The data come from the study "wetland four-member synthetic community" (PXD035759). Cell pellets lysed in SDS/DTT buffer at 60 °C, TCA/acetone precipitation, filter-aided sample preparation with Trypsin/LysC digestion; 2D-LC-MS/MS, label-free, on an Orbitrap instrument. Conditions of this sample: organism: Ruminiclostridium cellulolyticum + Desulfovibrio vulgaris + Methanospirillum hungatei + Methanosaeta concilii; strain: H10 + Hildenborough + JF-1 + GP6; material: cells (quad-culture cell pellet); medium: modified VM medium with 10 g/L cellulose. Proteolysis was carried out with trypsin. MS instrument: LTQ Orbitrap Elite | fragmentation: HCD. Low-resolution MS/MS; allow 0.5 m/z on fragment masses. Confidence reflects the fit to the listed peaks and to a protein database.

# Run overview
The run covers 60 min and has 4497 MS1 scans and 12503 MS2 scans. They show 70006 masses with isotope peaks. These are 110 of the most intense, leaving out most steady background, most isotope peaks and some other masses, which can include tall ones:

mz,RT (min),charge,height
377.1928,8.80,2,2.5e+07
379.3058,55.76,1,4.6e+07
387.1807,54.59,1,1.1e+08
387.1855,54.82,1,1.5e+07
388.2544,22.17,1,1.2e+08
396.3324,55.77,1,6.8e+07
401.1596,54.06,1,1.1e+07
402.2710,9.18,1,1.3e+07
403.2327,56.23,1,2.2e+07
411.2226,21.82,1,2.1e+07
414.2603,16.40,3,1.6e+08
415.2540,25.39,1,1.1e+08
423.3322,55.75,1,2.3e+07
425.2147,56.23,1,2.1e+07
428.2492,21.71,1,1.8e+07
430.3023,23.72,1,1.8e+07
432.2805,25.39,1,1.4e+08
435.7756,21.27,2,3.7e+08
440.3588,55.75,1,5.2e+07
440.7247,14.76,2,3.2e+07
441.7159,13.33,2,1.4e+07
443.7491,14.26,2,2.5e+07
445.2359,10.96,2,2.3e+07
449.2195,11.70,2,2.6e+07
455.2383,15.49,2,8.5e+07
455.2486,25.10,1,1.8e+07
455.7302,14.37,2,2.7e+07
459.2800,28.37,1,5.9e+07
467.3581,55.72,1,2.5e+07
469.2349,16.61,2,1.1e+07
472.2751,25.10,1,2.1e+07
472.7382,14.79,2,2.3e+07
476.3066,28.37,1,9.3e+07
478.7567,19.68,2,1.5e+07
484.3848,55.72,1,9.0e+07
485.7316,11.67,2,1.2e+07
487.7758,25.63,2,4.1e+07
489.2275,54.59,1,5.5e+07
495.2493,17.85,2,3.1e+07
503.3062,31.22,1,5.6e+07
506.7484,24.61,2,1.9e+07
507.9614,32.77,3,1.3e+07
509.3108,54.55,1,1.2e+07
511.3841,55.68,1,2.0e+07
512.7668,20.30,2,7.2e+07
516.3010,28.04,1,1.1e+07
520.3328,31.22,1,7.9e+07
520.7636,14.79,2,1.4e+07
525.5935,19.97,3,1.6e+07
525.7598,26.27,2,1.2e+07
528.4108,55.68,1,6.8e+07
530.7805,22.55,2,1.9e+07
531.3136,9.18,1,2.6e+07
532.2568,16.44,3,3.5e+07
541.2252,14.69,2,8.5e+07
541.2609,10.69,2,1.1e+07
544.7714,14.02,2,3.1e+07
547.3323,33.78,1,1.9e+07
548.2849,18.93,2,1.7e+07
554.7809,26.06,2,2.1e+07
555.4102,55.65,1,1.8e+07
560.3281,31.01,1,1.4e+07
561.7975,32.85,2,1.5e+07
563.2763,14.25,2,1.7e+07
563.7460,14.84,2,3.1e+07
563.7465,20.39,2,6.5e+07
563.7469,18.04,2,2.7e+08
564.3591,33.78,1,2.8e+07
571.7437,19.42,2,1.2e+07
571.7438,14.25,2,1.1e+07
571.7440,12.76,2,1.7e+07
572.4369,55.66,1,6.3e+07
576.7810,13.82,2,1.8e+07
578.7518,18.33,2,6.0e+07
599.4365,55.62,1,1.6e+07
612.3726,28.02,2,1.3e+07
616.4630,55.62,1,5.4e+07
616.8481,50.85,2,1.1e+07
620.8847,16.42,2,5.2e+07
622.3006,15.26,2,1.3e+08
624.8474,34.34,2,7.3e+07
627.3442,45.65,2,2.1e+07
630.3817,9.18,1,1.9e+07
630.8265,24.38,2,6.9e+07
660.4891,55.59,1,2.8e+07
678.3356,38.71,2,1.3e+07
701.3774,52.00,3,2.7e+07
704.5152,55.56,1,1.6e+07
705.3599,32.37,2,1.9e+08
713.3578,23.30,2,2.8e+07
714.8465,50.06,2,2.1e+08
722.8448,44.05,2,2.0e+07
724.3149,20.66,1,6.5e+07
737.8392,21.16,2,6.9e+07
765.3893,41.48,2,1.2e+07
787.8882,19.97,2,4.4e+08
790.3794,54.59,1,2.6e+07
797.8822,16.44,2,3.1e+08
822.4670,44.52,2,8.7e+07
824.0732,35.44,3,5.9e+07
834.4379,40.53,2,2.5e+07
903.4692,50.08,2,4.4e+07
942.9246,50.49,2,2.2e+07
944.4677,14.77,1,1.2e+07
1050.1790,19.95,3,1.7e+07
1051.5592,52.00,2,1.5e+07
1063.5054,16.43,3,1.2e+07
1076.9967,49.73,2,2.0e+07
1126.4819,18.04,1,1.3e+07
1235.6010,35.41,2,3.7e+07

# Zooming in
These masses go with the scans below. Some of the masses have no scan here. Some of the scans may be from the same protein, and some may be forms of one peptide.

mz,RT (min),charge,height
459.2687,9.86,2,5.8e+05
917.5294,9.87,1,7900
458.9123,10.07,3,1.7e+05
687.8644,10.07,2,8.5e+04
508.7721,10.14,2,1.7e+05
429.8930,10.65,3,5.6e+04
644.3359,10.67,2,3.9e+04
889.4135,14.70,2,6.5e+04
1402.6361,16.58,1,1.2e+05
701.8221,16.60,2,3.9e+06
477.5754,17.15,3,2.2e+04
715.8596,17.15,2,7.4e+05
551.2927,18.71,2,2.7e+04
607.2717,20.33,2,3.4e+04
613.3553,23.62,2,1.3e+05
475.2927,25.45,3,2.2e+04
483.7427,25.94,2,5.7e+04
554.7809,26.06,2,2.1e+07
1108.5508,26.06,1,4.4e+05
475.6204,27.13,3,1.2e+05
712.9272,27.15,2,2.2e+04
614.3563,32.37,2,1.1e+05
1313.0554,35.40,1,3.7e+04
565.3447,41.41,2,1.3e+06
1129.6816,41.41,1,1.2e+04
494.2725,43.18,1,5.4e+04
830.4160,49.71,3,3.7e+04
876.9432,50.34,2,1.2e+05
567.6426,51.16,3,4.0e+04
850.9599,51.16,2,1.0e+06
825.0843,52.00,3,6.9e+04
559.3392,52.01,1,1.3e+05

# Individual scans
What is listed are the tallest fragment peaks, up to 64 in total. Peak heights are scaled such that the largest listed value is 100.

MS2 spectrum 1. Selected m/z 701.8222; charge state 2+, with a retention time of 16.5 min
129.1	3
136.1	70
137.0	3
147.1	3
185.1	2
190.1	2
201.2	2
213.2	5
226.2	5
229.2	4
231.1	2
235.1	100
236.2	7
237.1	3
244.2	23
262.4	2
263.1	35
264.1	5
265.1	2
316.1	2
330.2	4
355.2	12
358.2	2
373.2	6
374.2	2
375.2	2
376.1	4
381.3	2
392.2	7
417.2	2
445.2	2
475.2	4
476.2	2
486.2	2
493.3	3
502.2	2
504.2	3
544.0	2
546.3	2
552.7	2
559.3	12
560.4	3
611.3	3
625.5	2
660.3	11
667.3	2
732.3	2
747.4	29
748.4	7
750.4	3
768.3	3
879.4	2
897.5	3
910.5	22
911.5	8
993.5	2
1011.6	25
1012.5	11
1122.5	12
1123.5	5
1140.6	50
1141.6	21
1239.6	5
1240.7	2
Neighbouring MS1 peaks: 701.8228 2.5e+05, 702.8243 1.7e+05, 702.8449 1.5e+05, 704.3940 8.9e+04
Annotated peaks: 147.1 y1, 244.2 y2, 373.2 y3, 502.2 y4, 559.3 y5, 660.3 y6, 747.4 y7, 910.5 y8, 1011.6 y9, 1140.6 y10, 1239.6 y11, 263.1 b2, 392.2 b3, 493.3 b4, 129.1 y1-H2O, 226.2 y2-H2O, 355.2 y3-H2O, 993.5 y9-H2O, 1122.5 y10-H2O, 611.3 y11-H2O(2+), 475.2 b4-H2O, 235.1 a2, 560.4 y5 13C, 748.4 y7 13C, 911.5 y8 13C, 1012.5 y9 13C, 1141.6 y10 13C, 1240.7 y11 13C
Candidate: YVETYSTGEEPK, firm
Protein: RNA-binding protein KhpB (khpB, B8I2B1)

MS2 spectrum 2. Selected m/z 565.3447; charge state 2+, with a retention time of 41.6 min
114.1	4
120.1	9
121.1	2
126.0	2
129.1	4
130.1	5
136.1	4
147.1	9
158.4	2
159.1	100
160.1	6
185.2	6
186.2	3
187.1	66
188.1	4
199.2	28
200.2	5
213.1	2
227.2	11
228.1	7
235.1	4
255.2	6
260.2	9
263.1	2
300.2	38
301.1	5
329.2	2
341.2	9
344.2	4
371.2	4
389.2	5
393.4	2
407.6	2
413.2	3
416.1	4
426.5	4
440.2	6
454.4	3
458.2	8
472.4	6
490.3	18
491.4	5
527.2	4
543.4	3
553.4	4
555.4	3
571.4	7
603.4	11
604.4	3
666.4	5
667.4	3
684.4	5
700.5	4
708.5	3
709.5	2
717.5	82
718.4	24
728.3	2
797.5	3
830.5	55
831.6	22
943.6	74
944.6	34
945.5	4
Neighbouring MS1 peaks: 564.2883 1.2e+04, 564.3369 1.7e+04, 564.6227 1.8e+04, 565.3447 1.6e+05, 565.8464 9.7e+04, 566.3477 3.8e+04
Annotated peaks: 147.1 y1, 260.2 y2, 389.2 y3, 490.3 y4, 603.4 y5, 717.5 y6, 830.5 y7, 943.6 y8, 187.1 b2, 300.2 b3, 413.2 b4, 527.2 b5, 129.1 y1-H2O, 130.1 y1-NH3, 371.2 y3-H2O, 700.5 y6-NH3, 159.1 a2, 491.4 y4 13C, 604.4 y5 13C, 718.4 y6 13C, 831.6 y7 13C, 944.6 y8 13C
Candidate: SVLINITEIK, firm
Protein: Small ribosomal subunit protein uS3 (rpsC, B8I7Y5)

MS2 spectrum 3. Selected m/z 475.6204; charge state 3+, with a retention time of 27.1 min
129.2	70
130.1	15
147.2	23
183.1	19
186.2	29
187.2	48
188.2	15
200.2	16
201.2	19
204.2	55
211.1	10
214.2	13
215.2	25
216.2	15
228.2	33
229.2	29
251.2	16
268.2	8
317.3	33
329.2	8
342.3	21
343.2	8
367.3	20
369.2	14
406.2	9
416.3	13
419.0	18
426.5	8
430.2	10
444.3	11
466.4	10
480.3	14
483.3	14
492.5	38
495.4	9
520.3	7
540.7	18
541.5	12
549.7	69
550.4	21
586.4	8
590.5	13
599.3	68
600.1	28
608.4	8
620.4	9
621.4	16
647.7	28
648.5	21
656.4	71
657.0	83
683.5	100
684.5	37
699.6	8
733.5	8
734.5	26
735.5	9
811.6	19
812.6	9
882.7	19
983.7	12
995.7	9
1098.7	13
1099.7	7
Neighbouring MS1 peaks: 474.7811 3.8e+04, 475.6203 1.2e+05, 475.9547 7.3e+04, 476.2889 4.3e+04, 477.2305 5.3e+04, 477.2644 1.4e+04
Annotated peaks: 147.2 y1, 204.2 y2, 317.3 y3, 416.3 y4, 586.4 y6, 683.5 y7, 342.3 y7(2+), 811.6 y8, 406.2 y8(2+), 882.7 y9, 983.7 y10, 492.5 y10(2+), 1098.7 y11, 549.7 y11(2+), 599.3 y12(2+), 656.4 y13(2+), 228.2 b2, 129.2 y1-H2O, 186.2 y2-H2O, 187.2 y2-NH3, 590.5 y12-H2O(2+), 211.1 b2-NH3, 200.2 a2, 684.5 y7 13C, 812.6 y8 13C, 1099.7 y11 13C
Candidate: INVN(deam)TAKPGLVIGK, good; alternatively IN(deam)VNTAKPGLVIGK, speculative
Protein: Small ribosomal subunit protein uS3 (rpsC, B8I7Y5)

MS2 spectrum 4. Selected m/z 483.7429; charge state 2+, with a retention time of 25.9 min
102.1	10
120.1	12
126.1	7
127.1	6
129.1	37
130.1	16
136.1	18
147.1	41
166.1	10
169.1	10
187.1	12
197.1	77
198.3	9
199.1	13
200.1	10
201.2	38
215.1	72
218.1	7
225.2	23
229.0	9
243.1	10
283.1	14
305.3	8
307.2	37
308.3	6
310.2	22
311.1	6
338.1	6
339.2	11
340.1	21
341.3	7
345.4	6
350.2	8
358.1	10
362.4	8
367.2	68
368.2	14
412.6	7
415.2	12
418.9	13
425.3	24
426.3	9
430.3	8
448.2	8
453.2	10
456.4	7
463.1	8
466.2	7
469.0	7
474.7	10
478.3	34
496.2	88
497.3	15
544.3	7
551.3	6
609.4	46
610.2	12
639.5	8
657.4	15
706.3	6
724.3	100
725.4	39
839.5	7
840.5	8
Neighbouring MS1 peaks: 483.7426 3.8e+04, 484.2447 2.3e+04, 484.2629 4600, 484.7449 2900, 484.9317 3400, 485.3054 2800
Annotated peaks: 147.1 y1, 310.2 y2, 367.2 y3, 496.2 y4, 609.4 y5, 305.3 y5(2+), 724.3 y6, 243.1 b2, 358.1 b3, 657.4 b6, 129.1 y1-H2O, 350.2 y3-NH3, 706.3 y6-H2O, 225.2 b2-H2O, 340.1 b3-H2O, 453.2 b4-H2O, 102.1 a1, 215.1 a2, 474.7 parent-H2O(2+), 136.1 imm Y, 368.2 y3 13C, 497.3 y4 13C, 610.2 y5 13C, 725.4 y6 13C
Candidate: ELDIEGYK, firm
Protein: PfkB domain protein (Ccel_3191, B8I0F5)

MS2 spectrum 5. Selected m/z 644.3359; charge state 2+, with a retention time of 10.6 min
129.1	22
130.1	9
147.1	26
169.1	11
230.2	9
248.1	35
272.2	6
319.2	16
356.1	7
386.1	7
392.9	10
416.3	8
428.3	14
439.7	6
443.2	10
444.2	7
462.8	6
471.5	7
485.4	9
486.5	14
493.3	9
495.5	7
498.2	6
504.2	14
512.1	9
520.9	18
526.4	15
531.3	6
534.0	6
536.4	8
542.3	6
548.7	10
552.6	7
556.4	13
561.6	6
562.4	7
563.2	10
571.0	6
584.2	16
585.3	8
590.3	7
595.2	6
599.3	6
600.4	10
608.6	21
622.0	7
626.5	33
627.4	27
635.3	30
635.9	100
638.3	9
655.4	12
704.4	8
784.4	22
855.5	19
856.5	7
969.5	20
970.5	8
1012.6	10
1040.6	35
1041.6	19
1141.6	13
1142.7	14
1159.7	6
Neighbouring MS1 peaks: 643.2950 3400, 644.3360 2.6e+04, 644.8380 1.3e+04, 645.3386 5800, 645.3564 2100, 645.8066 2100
Annotated peaks: 147.1 y1, 248.1 y2, 319.2 y3, 504.2 y5, 704.4 y7, 272.2 b2, 584.2 b5, 655.4 b6, 784.4 b7, 392.9 b7(2+), 855.5 b8, 428.3 b8(2+), 969.5 b9, 485.4 b9(2+), 1040.6 b10, 520.9 b10(2+), 1141.6 b11, 230.2 y2-H2O, 416.3 y4-NH3, 638.3 b6-NH3, 443.2 a4, 556.4 a5, 129.1 a1 or y1-H2O, 635.3 parent-H2O(2+), 585.3 b5 13C, 856.5 b8 13C, 970.5 b9 13C, 1041.6 b10 13C
Candidate: RDAQIAEANATK, firm
Protein: Band 7 protein (Ccel_1382, B8I1D8)

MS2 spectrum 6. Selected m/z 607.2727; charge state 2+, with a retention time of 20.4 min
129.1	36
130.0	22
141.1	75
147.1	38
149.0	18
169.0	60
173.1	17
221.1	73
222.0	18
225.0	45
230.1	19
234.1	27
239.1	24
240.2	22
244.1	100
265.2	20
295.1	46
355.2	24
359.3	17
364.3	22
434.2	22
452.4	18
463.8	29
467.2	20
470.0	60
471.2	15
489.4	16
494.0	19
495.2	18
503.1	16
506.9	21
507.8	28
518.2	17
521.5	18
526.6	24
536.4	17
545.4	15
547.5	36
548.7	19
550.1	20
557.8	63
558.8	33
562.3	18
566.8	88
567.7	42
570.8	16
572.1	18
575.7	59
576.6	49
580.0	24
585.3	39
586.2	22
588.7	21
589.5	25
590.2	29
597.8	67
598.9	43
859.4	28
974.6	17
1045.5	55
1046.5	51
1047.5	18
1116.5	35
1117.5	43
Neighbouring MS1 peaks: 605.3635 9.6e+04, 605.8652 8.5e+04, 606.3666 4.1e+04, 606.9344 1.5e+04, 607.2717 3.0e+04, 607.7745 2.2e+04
Annotated peaks: 147.1 y1, 234.1 y2, 434.2 y4, 859.4 y7, 974.6 y8, 1045.5 y9, 1116.5 y10, 169.0 b2, 355.2 b4, 470.0 b5, 129.1 y1-H2O, 141.1 a2, 471.2 b5 13C
Candidate: PAADDFYAESK, firm
Protein: cellulase (Ccel_0735, B8I7V7)

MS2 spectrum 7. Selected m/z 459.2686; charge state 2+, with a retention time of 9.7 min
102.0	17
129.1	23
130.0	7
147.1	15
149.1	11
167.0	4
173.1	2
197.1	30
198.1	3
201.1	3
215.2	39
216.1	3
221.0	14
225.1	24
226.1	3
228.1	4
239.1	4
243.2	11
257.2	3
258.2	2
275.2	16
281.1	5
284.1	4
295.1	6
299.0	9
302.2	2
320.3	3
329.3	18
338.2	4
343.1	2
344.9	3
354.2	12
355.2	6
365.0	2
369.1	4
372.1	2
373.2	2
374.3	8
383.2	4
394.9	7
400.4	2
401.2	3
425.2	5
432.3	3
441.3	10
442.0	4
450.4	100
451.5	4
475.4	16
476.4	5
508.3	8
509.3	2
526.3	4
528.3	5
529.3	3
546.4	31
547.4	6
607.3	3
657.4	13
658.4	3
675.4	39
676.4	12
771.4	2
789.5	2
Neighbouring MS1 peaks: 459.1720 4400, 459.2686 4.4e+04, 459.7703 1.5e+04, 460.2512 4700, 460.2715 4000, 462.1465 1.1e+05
Annotated peaks: 147.1 y1, 275.2 y2, 374.3 y3, 475.4 y4, 546.4 y5, 675.4 y6, 338.2 y6(2+), 243.2 b2, 129.1 y1-H2O, 257.2 y2-H2O, 528.3 y5-H2O, 657.4 y6-H2O, 329.3 y6-H2O(2+), 225.1 b2-H2O, 354.2 b3-H2O, 425.2 b4-H2O, 526.3 b5-H2O, 102.0 a1, 215.2 a2, 450.4 parent-H2O(2+), 476.4 y4 13C, 547.4 y5 13C, 676.4 y6 13C
Candidate: ELEATVKK, firm
Protein: Band 7 protein (Ccel_1382, B8I1D8)

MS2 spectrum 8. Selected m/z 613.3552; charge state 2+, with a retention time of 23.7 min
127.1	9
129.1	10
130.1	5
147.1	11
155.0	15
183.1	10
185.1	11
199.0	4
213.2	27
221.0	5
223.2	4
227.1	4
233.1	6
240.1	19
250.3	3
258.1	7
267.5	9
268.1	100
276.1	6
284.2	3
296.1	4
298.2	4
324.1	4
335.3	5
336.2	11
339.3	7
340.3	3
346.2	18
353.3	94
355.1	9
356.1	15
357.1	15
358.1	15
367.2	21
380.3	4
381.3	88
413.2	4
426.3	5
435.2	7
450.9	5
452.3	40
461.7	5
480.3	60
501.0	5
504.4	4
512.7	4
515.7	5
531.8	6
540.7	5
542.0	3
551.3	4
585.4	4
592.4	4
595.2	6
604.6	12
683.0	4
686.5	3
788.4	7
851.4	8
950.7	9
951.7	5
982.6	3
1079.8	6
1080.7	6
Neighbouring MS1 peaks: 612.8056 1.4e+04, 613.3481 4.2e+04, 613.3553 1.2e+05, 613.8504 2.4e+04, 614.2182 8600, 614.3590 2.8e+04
Annotated peaks: no ion series assigned
Candidate: unidentified

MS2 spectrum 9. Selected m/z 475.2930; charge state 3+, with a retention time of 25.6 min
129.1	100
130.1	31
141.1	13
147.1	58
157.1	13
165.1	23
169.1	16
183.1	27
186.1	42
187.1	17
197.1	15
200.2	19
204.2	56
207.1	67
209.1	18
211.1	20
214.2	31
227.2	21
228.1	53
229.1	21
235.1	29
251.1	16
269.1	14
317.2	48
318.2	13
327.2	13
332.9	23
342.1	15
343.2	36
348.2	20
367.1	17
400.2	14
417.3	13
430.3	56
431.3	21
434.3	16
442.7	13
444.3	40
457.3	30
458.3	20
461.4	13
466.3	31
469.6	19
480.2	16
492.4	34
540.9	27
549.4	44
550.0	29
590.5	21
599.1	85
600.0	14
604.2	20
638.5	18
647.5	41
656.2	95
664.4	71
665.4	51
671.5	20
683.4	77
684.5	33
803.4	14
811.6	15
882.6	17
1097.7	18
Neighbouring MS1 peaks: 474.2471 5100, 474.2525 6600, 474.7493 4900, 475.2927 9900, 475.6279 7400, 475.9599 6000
Relative to scan 3, the neutral mass is about 0.98 Da lighter. The peaks in common include scan 3's y7, y7(2+), y8, y9, y10(2+), y11(2+), y12(2+) and y13(2+).
Annotated peaks: 147.1 y1, 204.2 y2, 317.2 y3, 683.4 y7, 342.1 y7(2+), 811.6 y8, 882.6 y9, 492.4 y10(2+), 1097.7 y11, 549.4 y11(2+), 599.1 y12(2+), 656.2 y13(2+), 228.1 b2, 327.2 b3, 129.1 y1-H2O, 186.1 y2-H2O, 211.1 b2-NH3, 200.2 a2, 469.6 parent-H2O(3+), 684.5 y7 13C
Candidate: INVNTAKPGLVIGK, firm
Protein: Small ribosomal subunit protein uS3 (rpsC, B8I7Y5)

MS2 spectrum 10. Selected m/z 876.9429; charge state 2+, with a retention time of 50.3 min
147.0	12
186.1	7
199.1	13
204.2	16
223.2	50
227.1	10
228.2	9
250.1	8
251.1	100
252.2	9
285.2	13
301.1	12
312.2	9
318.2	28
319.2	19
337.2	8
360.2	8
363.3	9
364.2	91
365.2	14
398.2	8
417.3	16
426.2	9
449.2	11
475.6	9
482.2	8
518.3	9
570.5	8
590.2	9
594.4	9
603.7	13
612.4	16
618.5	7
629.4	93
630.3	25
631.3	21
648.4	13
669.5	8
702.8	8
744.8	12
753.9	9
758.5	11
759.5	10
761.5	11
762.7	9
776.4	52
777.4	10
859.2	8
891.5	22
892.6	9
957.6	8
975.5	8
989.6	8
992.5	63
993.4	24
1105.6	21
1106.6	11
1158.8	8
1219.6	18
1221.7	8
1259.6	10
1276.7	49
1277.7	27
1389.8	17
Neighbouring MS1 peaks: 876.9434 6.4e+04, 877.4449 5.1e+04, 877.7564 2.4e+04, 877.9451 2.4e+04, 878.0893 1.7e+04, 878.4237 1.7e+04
Annotated peaks: 147.0 y1, 204.2 y2, 318.2 y3, 417.3 y4, 629.4 y6, 776.4 y7, 891.5 y8, 992.5 y9, 1105.6 y10, 1219.6 y11, 1276.7 y12, 1389.8 y13, 251.1 b2, 364.2 b3, 648.4 b6, 761.5 b7, 1221.7 b11, 186.1 y2-H2O, 301.1 y3-NH3, 612.4 y6-NH3, 758.5 y7-H2O, 975.5 y9-NH3, 1259.6 y12-NH3, 223.2 a2, 365.2 b3 13C, 777.4 y7 13C, 892.6 y8 13C, 993.4 y9 13C, 1277.7 y12 13C
Candidate: SYLLGNITDFPDVNGK, firm
Protein: Arabinogalactan endo-beta-1,4-galactanase (Ccel_2123, B8I434)

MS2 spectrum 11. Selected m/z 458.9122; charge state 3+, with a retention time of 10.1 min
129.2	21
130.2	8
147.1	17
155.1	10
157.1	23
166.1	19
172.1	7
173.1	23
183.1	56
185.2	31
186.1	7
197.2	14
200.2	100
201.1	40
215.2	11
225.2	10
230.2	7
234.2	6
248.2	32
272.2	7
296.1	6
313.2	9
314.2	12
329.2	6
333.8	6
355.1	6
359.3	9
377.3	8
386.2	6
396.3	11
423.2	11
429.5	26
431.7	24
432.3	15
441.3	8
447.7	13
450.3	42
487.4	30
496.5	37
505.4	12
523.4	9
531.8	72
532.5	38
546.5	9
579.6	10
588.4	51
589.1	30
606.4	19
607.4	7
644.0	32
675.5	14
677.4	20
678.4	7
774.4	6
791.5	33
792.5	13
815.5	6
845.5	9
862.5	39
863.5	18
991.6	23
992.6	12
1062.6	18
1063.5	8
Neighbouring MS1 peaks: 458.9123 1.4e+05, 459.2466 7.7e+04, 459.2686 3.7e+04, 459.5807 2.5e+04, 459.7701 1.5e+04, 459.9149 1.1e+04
Annotated peaks: 147.1 y1, 248.2 y2, 377.3 y3, 505.4 y4, 606.4 y5, 677.4 y6, 791.5 y7, 396.3 y7(2+), 862.5 y8, 431.7 y8(2+), 991.6 y9, 496.5 y9(2+), 1062.6 y10, 531.8 y10(2+), 355.1 y10(3+), 588.4 y11(2+), 200.2 b2, 313.2 b3, 157.1 b3(2+), 129.2 y1-H2O, 230.2 y2-H2O, 359.3 y3-H2O, 774.4 y7-NH3, 845.5 y8-NH3, 579.6 y11-H2O(2+), 183.1 b2-NH3, 296.1 b3-NH3, 172.1 a2, 487.4 y9-H2O(2+) or y4-H2O, 607.4 y5 13C, 678.4 y6 13C, 792.5 y7 13C, 863.5 y8 13C, 992.6 y9 13C, 1063.5 y10 13C
Candidate: AQIAEANATKETK, firm
Protein: Band 7 protein (Ccel_1382, B8I1D8)

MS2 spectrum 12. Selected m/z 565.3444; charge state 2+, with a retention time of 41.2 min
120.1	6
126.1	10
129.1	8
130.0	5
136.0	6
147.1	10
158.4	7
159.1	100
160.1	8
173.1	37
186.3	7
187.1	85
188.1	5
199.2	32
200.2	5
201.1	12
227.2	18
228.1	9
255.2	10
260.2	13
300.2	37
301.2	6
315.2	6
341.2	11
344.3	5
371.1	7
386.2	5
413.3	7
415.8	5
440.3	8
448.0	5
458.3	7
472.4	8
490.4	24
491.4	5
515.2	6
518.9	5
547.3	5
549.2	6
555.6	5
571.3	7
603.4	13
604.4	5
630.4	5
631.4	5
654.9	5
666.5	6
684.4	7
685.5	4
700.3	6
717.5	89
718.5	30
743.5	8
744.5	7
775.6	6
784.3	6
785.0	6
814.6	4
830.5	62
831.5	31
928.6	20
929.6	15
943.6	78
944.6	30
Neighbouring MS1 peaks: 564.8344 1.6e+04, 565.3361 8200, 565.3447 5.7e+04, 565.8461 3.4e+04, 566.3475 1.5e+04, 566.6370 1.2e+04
Same precursor as scan 2 and at about the same time. Shared peaks include scan 2's b4, y1, y2, y4, y5, y6, y7 and y8.
Annotated peaks: 147.1 y1, 260.2 y2, 490.4 y4, 603.4 y5, 717.5 y6, 830.5 y7, 415.8 y7(2+), 943.6 y8, 187.1 b2, 300.2 b3, 413.3 b4, 129.1 y1-H2O, 700.3 y6-NH3, 159.1 a2, 472.4 y8(2+) or y4-H2O, 491.4 y4 13C, 604.4 y5 13C, 718.5 y6 13C, 831.5 y7 13C, 944.6 y8 13C
Candidate: SVLINITEIK, firm
Protein: Small ribosomal subunit protein uS3 (rpsC, B8I7Y5)

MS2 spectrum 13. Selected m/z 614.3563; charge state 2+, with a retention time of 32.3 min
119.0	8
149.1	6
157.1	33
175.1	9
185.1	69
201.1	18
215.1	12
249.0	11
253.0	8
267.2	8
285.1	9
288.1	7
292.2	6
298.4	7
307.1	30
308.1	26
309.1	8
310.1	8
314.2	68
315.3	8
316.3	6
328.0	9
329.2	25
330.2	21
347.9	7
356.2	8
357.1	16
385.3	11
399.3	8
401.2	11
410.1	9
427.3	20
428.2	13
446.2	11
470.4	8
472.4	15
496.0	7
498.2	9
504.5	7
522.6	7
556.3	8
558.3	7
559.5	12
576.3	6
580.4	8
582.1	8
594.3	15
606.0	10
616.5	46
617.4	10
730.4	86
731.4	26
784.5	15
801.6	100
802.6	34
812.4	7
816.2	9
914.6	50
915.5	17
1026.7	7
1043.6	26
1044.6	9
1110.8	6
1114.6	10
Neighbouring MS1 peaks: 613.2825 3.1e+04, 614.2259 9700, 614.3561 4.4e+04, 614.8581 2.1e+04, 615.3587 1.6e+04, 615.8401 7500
Annotated peaks: 175.1 y1, 288.1 y2, 401.2 y3, 472.4 y4, 559.5 y5, 616.5 y6, 730.4 y7, 801.6 y8, 914.6 y9, 1043.6 y10, 522.6 y10(2+), 1114.6 y11, 185.1 b2, 314.2 b3, 427.3 b4, 498.2 b5, 784.5 y8-NH3, 1026.7 y10-NH3, 410.1 b4-NH3, 594.3 b6-H2O, 157.1 a2, 399.3 a4, 470.4 a5, 617.4 y6 13C, 731.4 y7 13C, 802.6 y8 13C, 915.5 y9 13C, 1044.6 y10 13C
Candidate: LAQ(deam)LANGSALIR, firm
Protein: Polyribonucleotide nucleotidyltransferase (pnp, B8I2R5)

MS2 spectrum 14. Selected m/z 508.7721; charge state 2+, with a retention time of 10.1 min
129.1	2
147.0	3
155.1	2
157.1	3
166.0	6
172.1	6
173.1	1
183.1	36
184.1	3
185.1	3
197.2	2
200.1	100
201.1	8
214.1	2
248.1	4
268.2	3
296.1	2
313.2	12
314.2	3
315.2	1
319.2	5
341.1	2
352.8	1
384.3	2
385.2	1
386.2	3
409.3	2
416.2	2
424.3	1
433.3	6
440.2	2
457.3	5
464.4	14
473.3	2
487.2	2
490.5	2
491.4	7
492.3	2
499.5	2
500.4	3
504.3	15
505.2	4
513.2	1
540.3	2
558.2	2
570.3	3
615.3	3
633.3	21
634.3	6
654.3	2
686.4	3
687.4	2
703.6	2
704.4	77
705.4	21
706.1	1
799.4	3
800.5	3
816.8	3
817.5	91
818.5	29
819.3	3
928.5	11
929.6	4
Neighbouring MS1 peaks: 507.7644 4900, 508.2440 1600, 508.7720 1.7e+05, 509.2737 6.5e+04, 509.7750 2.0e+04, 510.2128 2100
Compared with scan 5, this peptide measures about 271.13 Da lighter. Recurring here: that scan's y1, y2, y3, y5 and y7. Shifted by that mass: scan 5's b5 to 313.2 (b3 here), b6 to 384.3 (b4 here).
Annotated peaks: 147.0 y1, 248.1 y2, 319.2 y3, 433.3 y4, 504.3 y5, 633.3 y6, 704.4 y7, 817.5 y8, 409.3 y8(2+), 200.1 b2, 313.2 b3, 384.3 b4, 416.2 y4-NH3, 487.2 y5-NH3, 615.3 y6-H2O, 686.4 y7-H2O, 799.4 y8-H2O, 800.5 y8-NH3, 928.5 y9-NH3, 464.4 y9-H2O(2+), 183.1 b2-NH3, 296.1 b3-NH3, 172.1 a2, 505.2 y5 13C, 634.3 y6 13C, 705.4 y7 13C, 818.5 y8 13C, 929.6 y9-NH3 13C
Candidate: AQIAEANATK, firm
Protein: Band 7 protein (Ccel_1382, B8I1D8)

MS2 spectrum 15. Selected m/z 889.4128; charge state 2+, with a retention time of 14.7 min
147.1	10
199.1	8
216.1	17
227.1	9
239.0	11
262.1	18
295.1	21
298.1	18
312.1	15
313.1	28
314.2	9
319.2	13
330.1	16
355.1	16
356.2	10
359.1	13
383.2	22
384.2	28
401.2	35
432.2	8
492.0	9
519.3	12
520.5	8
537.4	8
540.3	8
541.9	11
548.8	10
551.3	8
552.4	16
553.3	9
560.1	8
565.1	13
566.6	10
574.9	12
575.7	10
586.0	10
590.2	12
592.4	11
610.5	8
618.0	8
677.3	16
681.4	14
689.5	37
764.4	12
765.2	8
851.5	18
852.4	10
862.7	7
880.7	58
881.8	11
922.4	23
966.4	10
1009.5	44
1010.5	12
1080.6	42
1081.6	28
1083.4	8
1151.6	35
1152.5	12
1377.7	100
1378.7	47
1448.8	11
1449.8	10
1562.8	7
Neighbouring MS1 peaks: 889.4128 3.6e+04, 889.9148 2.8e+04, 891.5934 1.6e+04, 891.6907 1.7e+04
Annotated peaks: 147.1 y1, 262.1 y2, 319.2 y3, 432.2 y4, 519.3 y5, 677.3 y7, 764.4 y8, 851.5 y9, 922.4 y10, 1009.5 y11, 1080.6 y12, 1151.6 y13, 1377.7 y15, 689.5 y15(2+), 1448.8 y16, 1562.8 y17, 216.1 b2, 330.1 b3, 401.2 b4, 199.1 b2-NH3, 312.1 b3-H2O, 313.1 b3-NH3, 383.2 b4-H2O, 384.2 b4-NH3, 681.4 b7-NH3, 880.7 parent-H2O(2+), 852.4 y9 13C, 1010.5 y11 13C, 1081.6 y12 13C, 1152.5 y13 13C, 1378.7 y15 13C, 1449.8 y16 13C
Candidate: QSNAPEAASASSGTSLGDK, firm
Protein: Protein translocase subunit SecE (secE, Q727D3, Nitratidesulfovibrio vulgaris)

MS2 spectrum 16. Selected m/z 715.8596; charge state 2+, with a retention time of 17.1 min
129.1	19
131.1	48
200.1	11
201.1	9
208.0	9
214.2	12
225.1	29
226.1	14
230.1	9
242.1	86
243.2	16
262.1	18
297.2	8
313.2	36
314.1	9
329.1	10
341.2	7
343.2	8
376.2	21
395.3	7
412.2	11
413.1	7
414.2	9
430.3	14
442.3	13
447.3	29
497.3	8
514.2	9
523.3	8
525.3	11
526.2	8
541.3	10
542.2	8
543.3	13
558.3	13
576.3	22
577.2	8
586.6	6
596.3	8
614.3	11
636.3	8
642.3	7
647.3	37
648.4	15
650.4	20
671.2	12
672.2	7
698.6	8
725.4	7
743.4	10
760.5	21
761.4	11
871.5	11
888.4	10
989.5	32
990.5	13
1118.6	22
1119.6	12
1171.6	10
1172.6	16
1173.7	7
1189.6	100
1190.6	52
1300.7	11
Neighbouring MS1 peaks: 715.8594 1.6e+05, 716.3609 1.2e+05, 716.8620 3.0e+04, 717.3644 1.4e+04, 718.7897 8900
Annotated peaks: 262.1 y2, 376.2 y3, 447.3 y4, 576.3 y5, 647.3 y6, 760.5 y7, 888.4 y8, 989.5 y9, 1118.6 y10, 1189.6 y11, 242.1 b2, 313.2 b3, 442.3 b4, 543.3 b5, 430.3 y4-NH3, 558.3 y5-H2O, 743.4 y7-NH3, 871.5 y8-NH3, 1171.6 y11-H2O, 1172.6 y11-NH3, 225.1 b2-NH3, 525.3 b5-H2O, 214.2 a2, 414.2 a4, 577.2 y5 13C, 648.4 y6 13C, 761.4 y7 13C, 990.5 y9 13C, 1119.6 y10 13C, 1173.7 y11-NH3 13C, 1190.6 y11 13C
Candidate: IQAETQIAEANKD, firm
Protein: Band 7 protein (Ccel_1382, B8I1D8)

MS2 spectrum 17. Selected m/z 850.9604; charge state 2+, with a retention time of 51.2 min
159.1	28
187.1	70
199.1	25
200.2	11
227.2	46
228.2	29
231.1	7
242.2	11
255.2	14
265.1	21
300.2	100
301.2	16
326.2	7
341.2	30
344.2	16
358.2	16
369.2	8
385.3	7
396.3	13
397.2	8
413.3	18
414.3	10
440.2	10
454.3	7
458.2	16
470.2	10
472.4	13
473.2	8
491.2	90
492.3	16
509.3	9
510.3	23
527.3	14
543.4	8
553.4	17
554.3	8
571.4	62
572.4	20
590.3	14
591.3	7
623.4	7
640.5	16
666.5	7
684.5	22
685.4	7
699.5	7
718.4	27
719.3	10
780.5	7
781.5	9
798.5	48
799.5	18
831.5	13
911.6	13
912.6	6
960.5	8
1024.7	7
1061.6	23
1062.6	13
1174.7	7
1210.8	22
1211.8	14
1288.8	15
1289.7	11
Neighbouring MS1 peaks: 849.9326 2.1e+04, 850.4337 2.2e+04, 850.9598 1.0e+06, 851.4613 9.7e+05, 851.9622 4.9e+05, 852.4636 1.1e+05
Compared with scan 2, this peptide measures about 571.23 Da heavier. The peaks in common include scan 2's b2, b3, b4 and b5. Shifted by that mass: that scan's y1 to 718.4 (y6 here), y2 to 831.5 (y7 here), y3 to 960.5 (y8 here), y4 to 1061.6 (y9 here), y5 to 1174.7 (y10 here).
Annotated peaks: 265.1 y2, 491.2 y4, 590.3 y5, 718.4 y6, 831.5 y7, 960.5 y8, 1061.6 y9, 1174.7 y10, 1288.8 y11, 187.1 b2, 300.2 b3, 413.3 b4, 527.3 b5, 640.5 b6, 1210.8 b11, 798.5 y14-H2O(2+), 509.3 b5-H2O, 510.3 b5-NH3, 623.4 b6-NH3, 159.1 a2, 385.3 a4, 492.3 y4 13C, 591.3 y5 13C, 719.3 y6 13C, 1062.6 y9 13C, 1211.8 b11 13C, 1289.7 y11 13C
Candidate: SVLINITEIKVPEMD, firm
Protein: Small ribosomal subunit protein uS3 (rpsC, B8I7Y5)

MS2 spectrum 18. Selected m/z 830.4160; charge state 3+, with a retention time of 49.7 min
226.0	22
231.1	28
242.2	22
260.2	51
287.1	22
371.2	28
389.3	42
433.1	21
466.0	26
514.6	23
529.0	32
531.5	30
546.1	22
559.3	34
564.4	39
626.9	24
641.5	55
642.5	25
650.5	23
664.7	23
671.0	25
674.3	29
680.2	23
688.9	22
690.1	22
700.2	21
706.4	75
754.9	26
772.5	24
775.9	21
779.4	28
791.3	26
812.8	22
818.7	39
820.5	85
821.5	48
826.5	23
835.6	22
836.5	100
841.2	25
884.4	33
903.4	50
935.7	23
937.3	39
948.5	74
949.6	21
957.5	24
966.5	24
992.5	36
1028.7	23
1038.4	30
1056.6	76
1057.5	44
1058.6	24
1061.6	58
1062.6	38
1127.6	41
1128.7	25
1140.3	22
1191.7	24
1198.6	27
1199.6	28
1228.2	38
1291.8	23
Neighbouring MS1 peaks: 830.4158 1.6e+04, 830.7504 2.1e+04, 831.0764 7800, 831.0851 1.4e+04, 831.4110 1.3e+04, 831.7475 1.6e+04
Annotated peaks: 260.2 y2, 389.3 y3, 559.3 y5, 706.4 y6, 820.5 y7, 948.5 y8, 1061.6 y9, 531.5 y9(2+), 1291.8 y11, 231.1 b2, 772.5 b7, 957.5 b9, 529.0 b10(2+), 1127.6 b11, 564.4 b11(2+), 1198.6 b12, 650.5 b13(2+), 835.6 b16(2+), 242.2 y2-H2O, 641.5 b13-H2O(2+), 826.5 b16-H2O(2+), 1056.6 y20(2+) or b10, 821.5 y7 13C, 949.6 y8 13C, 1062.6 y9 13C, 1128.7 b11 13C
Candidate: ETFASHVQGVAATELQNM(ox)GLELK, firm
Protein: Band 7 protein (Ccel_1382, B8I1D8)

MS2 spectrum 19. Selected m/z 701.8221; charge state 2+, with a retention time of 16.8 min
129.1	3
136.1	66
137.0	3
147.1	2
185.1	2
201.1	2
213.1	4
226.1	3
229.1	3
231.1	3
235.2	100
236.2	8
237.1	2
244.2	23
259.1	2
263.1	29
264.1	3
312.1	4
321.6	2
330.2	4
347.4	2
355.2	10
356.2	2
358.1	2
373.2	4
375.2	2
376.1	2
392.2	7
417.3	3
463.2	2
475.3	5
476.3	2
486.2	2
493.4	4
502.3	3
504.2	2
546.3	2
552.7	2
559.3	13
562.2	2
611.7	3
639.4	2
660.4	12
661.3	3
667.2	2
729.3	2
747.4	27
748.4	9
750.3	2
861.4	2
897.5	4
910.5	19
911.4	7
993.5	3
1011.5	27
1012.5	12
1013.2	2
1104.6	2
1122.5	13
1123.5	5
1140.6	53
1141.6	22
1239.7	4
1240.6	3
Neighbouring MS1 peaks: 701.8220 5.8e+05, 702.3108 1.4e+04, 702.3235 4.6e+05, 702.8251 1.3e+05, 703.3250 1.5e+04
Same precursor as scan 1 and at about the same time. The peaks in common include that scan's y4, y5, y6, y7, y8, y9, y10 and y11.
Annotated peaks: 244.2 y2, 373.2 y3, 502.3 y4, 559.3 y5, 660.4 y6, 747.4 y7, 910.5 y8, 1011.5 y9, 1140.6 y10, 1239.7 y11, 263.1 b2, 392.2 b3, 129.1 y1-H2O, 355.2 y3-H2O, 993.5 y9-H2O, 1122.5 y10-H2O, 475.3 b4-H2O, 235.2 a2, 476.3 b4-H2O 13C, 661.3 y6 13C, 748.4 y7 13C, 911.4 y8 13C, 1012.5 y9 13C, 1141.6 y10 13C, 1240.6 y11 13C
Candidate: YVETYSTGEEPK, firm
Protein: RNA-binding protein KhpB (khpB, B8I2B1)

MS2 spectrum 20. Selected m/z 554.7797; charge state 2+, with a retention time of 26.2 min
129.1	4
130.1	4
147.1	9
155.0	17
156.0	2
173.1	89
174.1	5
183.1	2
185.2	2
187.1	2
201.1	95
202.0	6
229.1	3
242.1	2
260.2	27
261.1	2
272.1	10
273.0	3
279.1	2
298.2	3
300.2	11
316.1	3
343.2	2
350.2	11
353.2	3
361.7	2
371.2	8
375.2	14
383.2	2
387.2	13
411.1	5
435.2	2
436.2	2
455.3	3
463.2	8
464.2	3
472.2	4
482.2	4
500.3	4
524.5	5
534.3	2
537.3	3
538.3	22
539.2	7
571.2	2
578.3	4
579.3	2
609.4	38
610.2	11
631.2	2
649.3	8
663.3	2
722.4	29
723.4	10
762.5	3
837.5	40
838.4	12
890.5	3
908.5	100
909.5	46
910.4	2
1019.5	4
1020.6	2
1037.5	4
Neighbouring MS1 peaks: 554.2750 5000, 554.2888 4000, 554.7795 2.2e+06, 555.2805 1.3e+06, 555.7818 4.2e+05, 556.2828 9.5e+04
Annotated peaks: 147.1 y1, 260.2 y2, 375.2 y3, 538.3 y4, 609.4 y5, 722.4 y6, 361.7 y6(2+), 837.5 y7, 908.5 y8, 1037.5 y9, 201.1 b2, 272.1 b3, 387.2 b4, 500.3 b5, 571.2 b6, 129.1 y1-H2O, 890.5 y8-H2O, 1019.5 y9-H2O, 183.1 b2-H2O, 482.2 b5-H2O, 173.1 a2, 472.2 a5, 539.2 y4 13C, 610.2 y5 13C, 723.4 y6 13C, 838.4 y7 13C, 909.5 y8 13C, 1020.6 y9-H2O 13C
Candidate: AEADLAYDIK, firm
Protein: Band 7 protein (Ccel_1382, B8I1D8)

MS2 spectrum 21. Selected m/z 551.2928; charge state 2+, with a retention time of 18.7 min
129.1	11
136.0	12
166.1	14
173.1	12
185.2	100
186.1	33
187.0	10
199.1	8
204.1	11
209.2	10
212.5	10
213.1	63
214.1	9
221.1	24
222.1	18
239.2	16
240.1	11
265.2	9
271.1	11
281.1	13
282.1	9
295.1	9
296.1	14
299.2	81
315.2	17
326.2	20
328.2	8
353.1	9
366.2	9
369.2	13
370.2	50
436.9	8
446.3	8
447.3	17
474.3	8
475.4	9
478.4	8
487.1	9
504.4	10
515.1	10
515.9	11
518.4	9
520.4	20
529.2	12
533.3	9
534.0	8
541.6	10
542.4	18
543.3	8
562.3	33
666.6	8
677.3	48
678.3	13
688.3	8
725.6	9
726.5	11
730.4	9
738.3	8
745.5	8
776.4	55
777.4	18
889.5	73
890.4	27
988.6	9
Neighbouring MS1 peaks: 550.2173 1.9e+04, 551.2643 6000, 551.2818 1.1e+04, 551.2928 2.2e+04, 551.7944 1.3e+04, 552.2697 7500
Annotated peaks: 204.1 y2, 447.3 y5, 562.3 y6, 677.3 y7, 776.4 y8, 889.5 y9, 988.6 y10, 213.1 b2, 326.2 b3, 129.1 y1-H2O, 315.2 y3-H2O, 185.2 a2, 542.4 parent-H2O(2+), 678.3 y7 13C, 777.4 y8 13C, 890.4 y9 13C
Candidate: IVIVDN(deam)GGEGK, firm
Protein: Band 7 protein (Ccel_1382, B8I1D8)

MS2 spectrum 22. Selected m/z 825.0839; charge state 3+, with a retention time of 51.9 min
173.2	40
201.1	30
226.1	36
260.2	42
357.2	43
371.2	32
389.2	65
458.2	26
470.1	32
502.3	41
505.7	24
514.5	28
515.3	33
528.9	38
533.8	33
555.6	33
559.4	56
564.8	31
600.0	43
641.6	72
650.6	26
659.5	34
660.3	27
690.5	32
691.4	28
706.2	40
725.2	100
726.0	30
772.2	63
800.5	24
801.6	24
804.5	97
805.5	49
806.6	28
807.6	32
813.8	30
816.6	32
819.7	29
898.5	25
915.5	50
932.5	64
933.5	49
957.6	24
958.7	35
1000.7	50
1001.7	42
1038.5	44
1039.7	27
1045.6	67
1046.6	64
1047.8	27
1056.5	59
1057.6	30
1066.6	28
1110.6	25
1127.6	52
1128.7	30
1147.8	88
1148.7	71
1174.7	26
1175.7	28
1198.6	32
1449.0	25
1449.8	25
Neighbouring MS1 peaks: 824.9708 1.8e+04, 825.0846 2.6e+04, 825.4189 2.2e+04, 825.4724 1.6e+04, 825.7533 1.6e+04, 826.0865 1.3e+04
Compared with scan 18, the neutral mass is about 16.00 Da lighter. Recurring here: that scan's b10(2+), b11, b12, b13(2+), y2, y3 and y5. Moved by the same mass: that scan's y6 to 690.5, y7 to 804.5, y8 to 932.5, y9 to 1045.6.
Annotated peaks: 260.2 y2, 389.2 y3, 502.3 y4, 559.4 y5, 690.5 y6, 804.5 y7, 932.5 y8, 1045.6 y9, 1174.7 y10, 1056.5 b10, 528.9 b10(2+), 1127.6 b11, 1198.6 b12, 600.0 b12(2+), 650.6 b13(2+), 1038.5 b10-H2O, 957.6 b9 or b18(2+), 805.5 y7 13C, 1039.7 b10-H2O 13C, 1057.6 b10 13C, 1128.7 b11 13C
Candidate: ETFASHVQGVAATELQNMGLELK, firm
Protein: Band 7 protein (Ccel_1382, B8I1D8)

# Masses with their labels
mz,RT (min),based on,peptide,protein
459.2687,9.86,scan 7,ELEATVKK,Band 7 protein (B8I1D8)
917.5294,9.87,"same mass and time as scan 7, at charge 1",ELEATVKK,Band 7 protein (B8I1D8)
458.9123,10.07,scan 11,AQIAEANATKETK,Band 7 protein (B8I1D8)
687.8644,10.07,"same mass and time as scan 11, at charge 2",AQIAEANATKETK,Band 7 protein (B8I1D8)
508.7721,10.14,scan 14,AQIAEANATK,Band 7 protein (B8I1D8)
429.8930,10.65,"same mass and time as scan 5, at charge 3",RDAQIAEANATK,Band 7 protein (B8I1D8)
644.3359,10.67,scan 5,RDAQIAEANATK,Band 7 protein (B8I1D8)
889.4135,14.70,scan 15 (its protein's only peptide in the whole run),QSNAPEAASASSGTSLGDK,secE (rests on one peptide)
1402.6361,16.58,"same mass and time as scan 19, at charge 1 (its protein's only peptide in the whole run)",YVETYSTGEEPK,khpB (rests on one peptide)
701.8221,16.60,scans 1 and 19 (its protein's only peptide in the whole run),YVETYSTGEEPK,khpB (rests on one peptide)
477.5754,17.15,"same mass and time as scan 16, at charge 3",IQAETQIAEANKD,Band 7 protein (B8I1D8)
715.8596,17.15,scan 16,IQAETQIAEANKD,Band 7 protein (B8I1D8)
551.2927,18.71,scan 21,IVIVDN(deam)GGEGK,Band 7 protein (B8I1D8)
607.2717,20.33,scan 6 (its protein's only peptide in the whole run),PAADDFYAESK,cellulase (B8I7V7) (rests on one peptide)
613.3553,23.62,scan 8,no label,-
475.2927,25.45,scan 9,INVNTAKPGLVIGK,rpsC
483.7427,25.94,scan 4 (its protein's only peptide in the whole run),ELDIEGYK,PfkB domain protein (B8I0F5) (rests on one peptide)
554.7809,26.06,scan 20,AEADLAYDIK,Band 7 protein (B8I1D8)
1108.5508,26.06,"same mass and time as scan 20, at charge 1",AEADLAYDIK,Band 7 protein (B8I1D8)
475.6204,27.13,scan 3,INVN(deam)TAKPGLVIGK (site uncertain),rpsC
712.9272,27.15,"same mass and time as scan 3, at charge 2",INVN(deam)TAKPGLVIGK (site uncertain),rpsC
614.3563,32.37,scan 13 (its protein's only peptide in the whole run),LAQ(deam)LANGSALIR,pnp (rests on one peptide)
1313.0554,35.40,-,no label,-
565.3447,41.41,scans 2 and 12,SVLINITEIK,rpsC
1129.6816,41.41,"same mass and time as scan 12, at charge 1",SVLINITEIK,rpsC
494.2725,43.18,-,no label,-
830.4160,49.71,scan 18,ETFASHVQGVAATELQNM(ox)GLELK,Band 7 protein (B8I1D8)
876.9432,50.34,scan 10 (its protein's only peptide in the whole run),SYLLGNITDFPDVNGK,"Arabinogalactan endo-beta-1,4-galactanase (B8I434) (rests on one peptide)"
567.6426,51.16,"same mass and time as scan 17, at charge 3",SVLINITEIKVPEMD,rpsC
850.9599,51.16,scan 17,SVLINITEIKVPEMD,rpsC
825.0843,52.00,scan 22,ETFASHVQGVAATELQNMGLELK,Band 7 protein (B8I1D8)
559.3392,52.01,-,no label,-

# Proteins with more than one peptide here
- Scans 2, 3, 9, 12 and 17: 3 peptides of Small ribosomal subunit protein uS3 (rpsC, B8I7Y5). These scans cover residues 66-79 and 98-112 of its 222 residues.
- Scans 5, 7, 11, 14, 16, 18, 20, 21 and 22: 8 peptides of Band 7 protein (Ccel_1382, B8I1D8). These scans cover residues 152-174, 201-215, 230-242, 259-268, 305-312 and 416-426 of its 475 residues.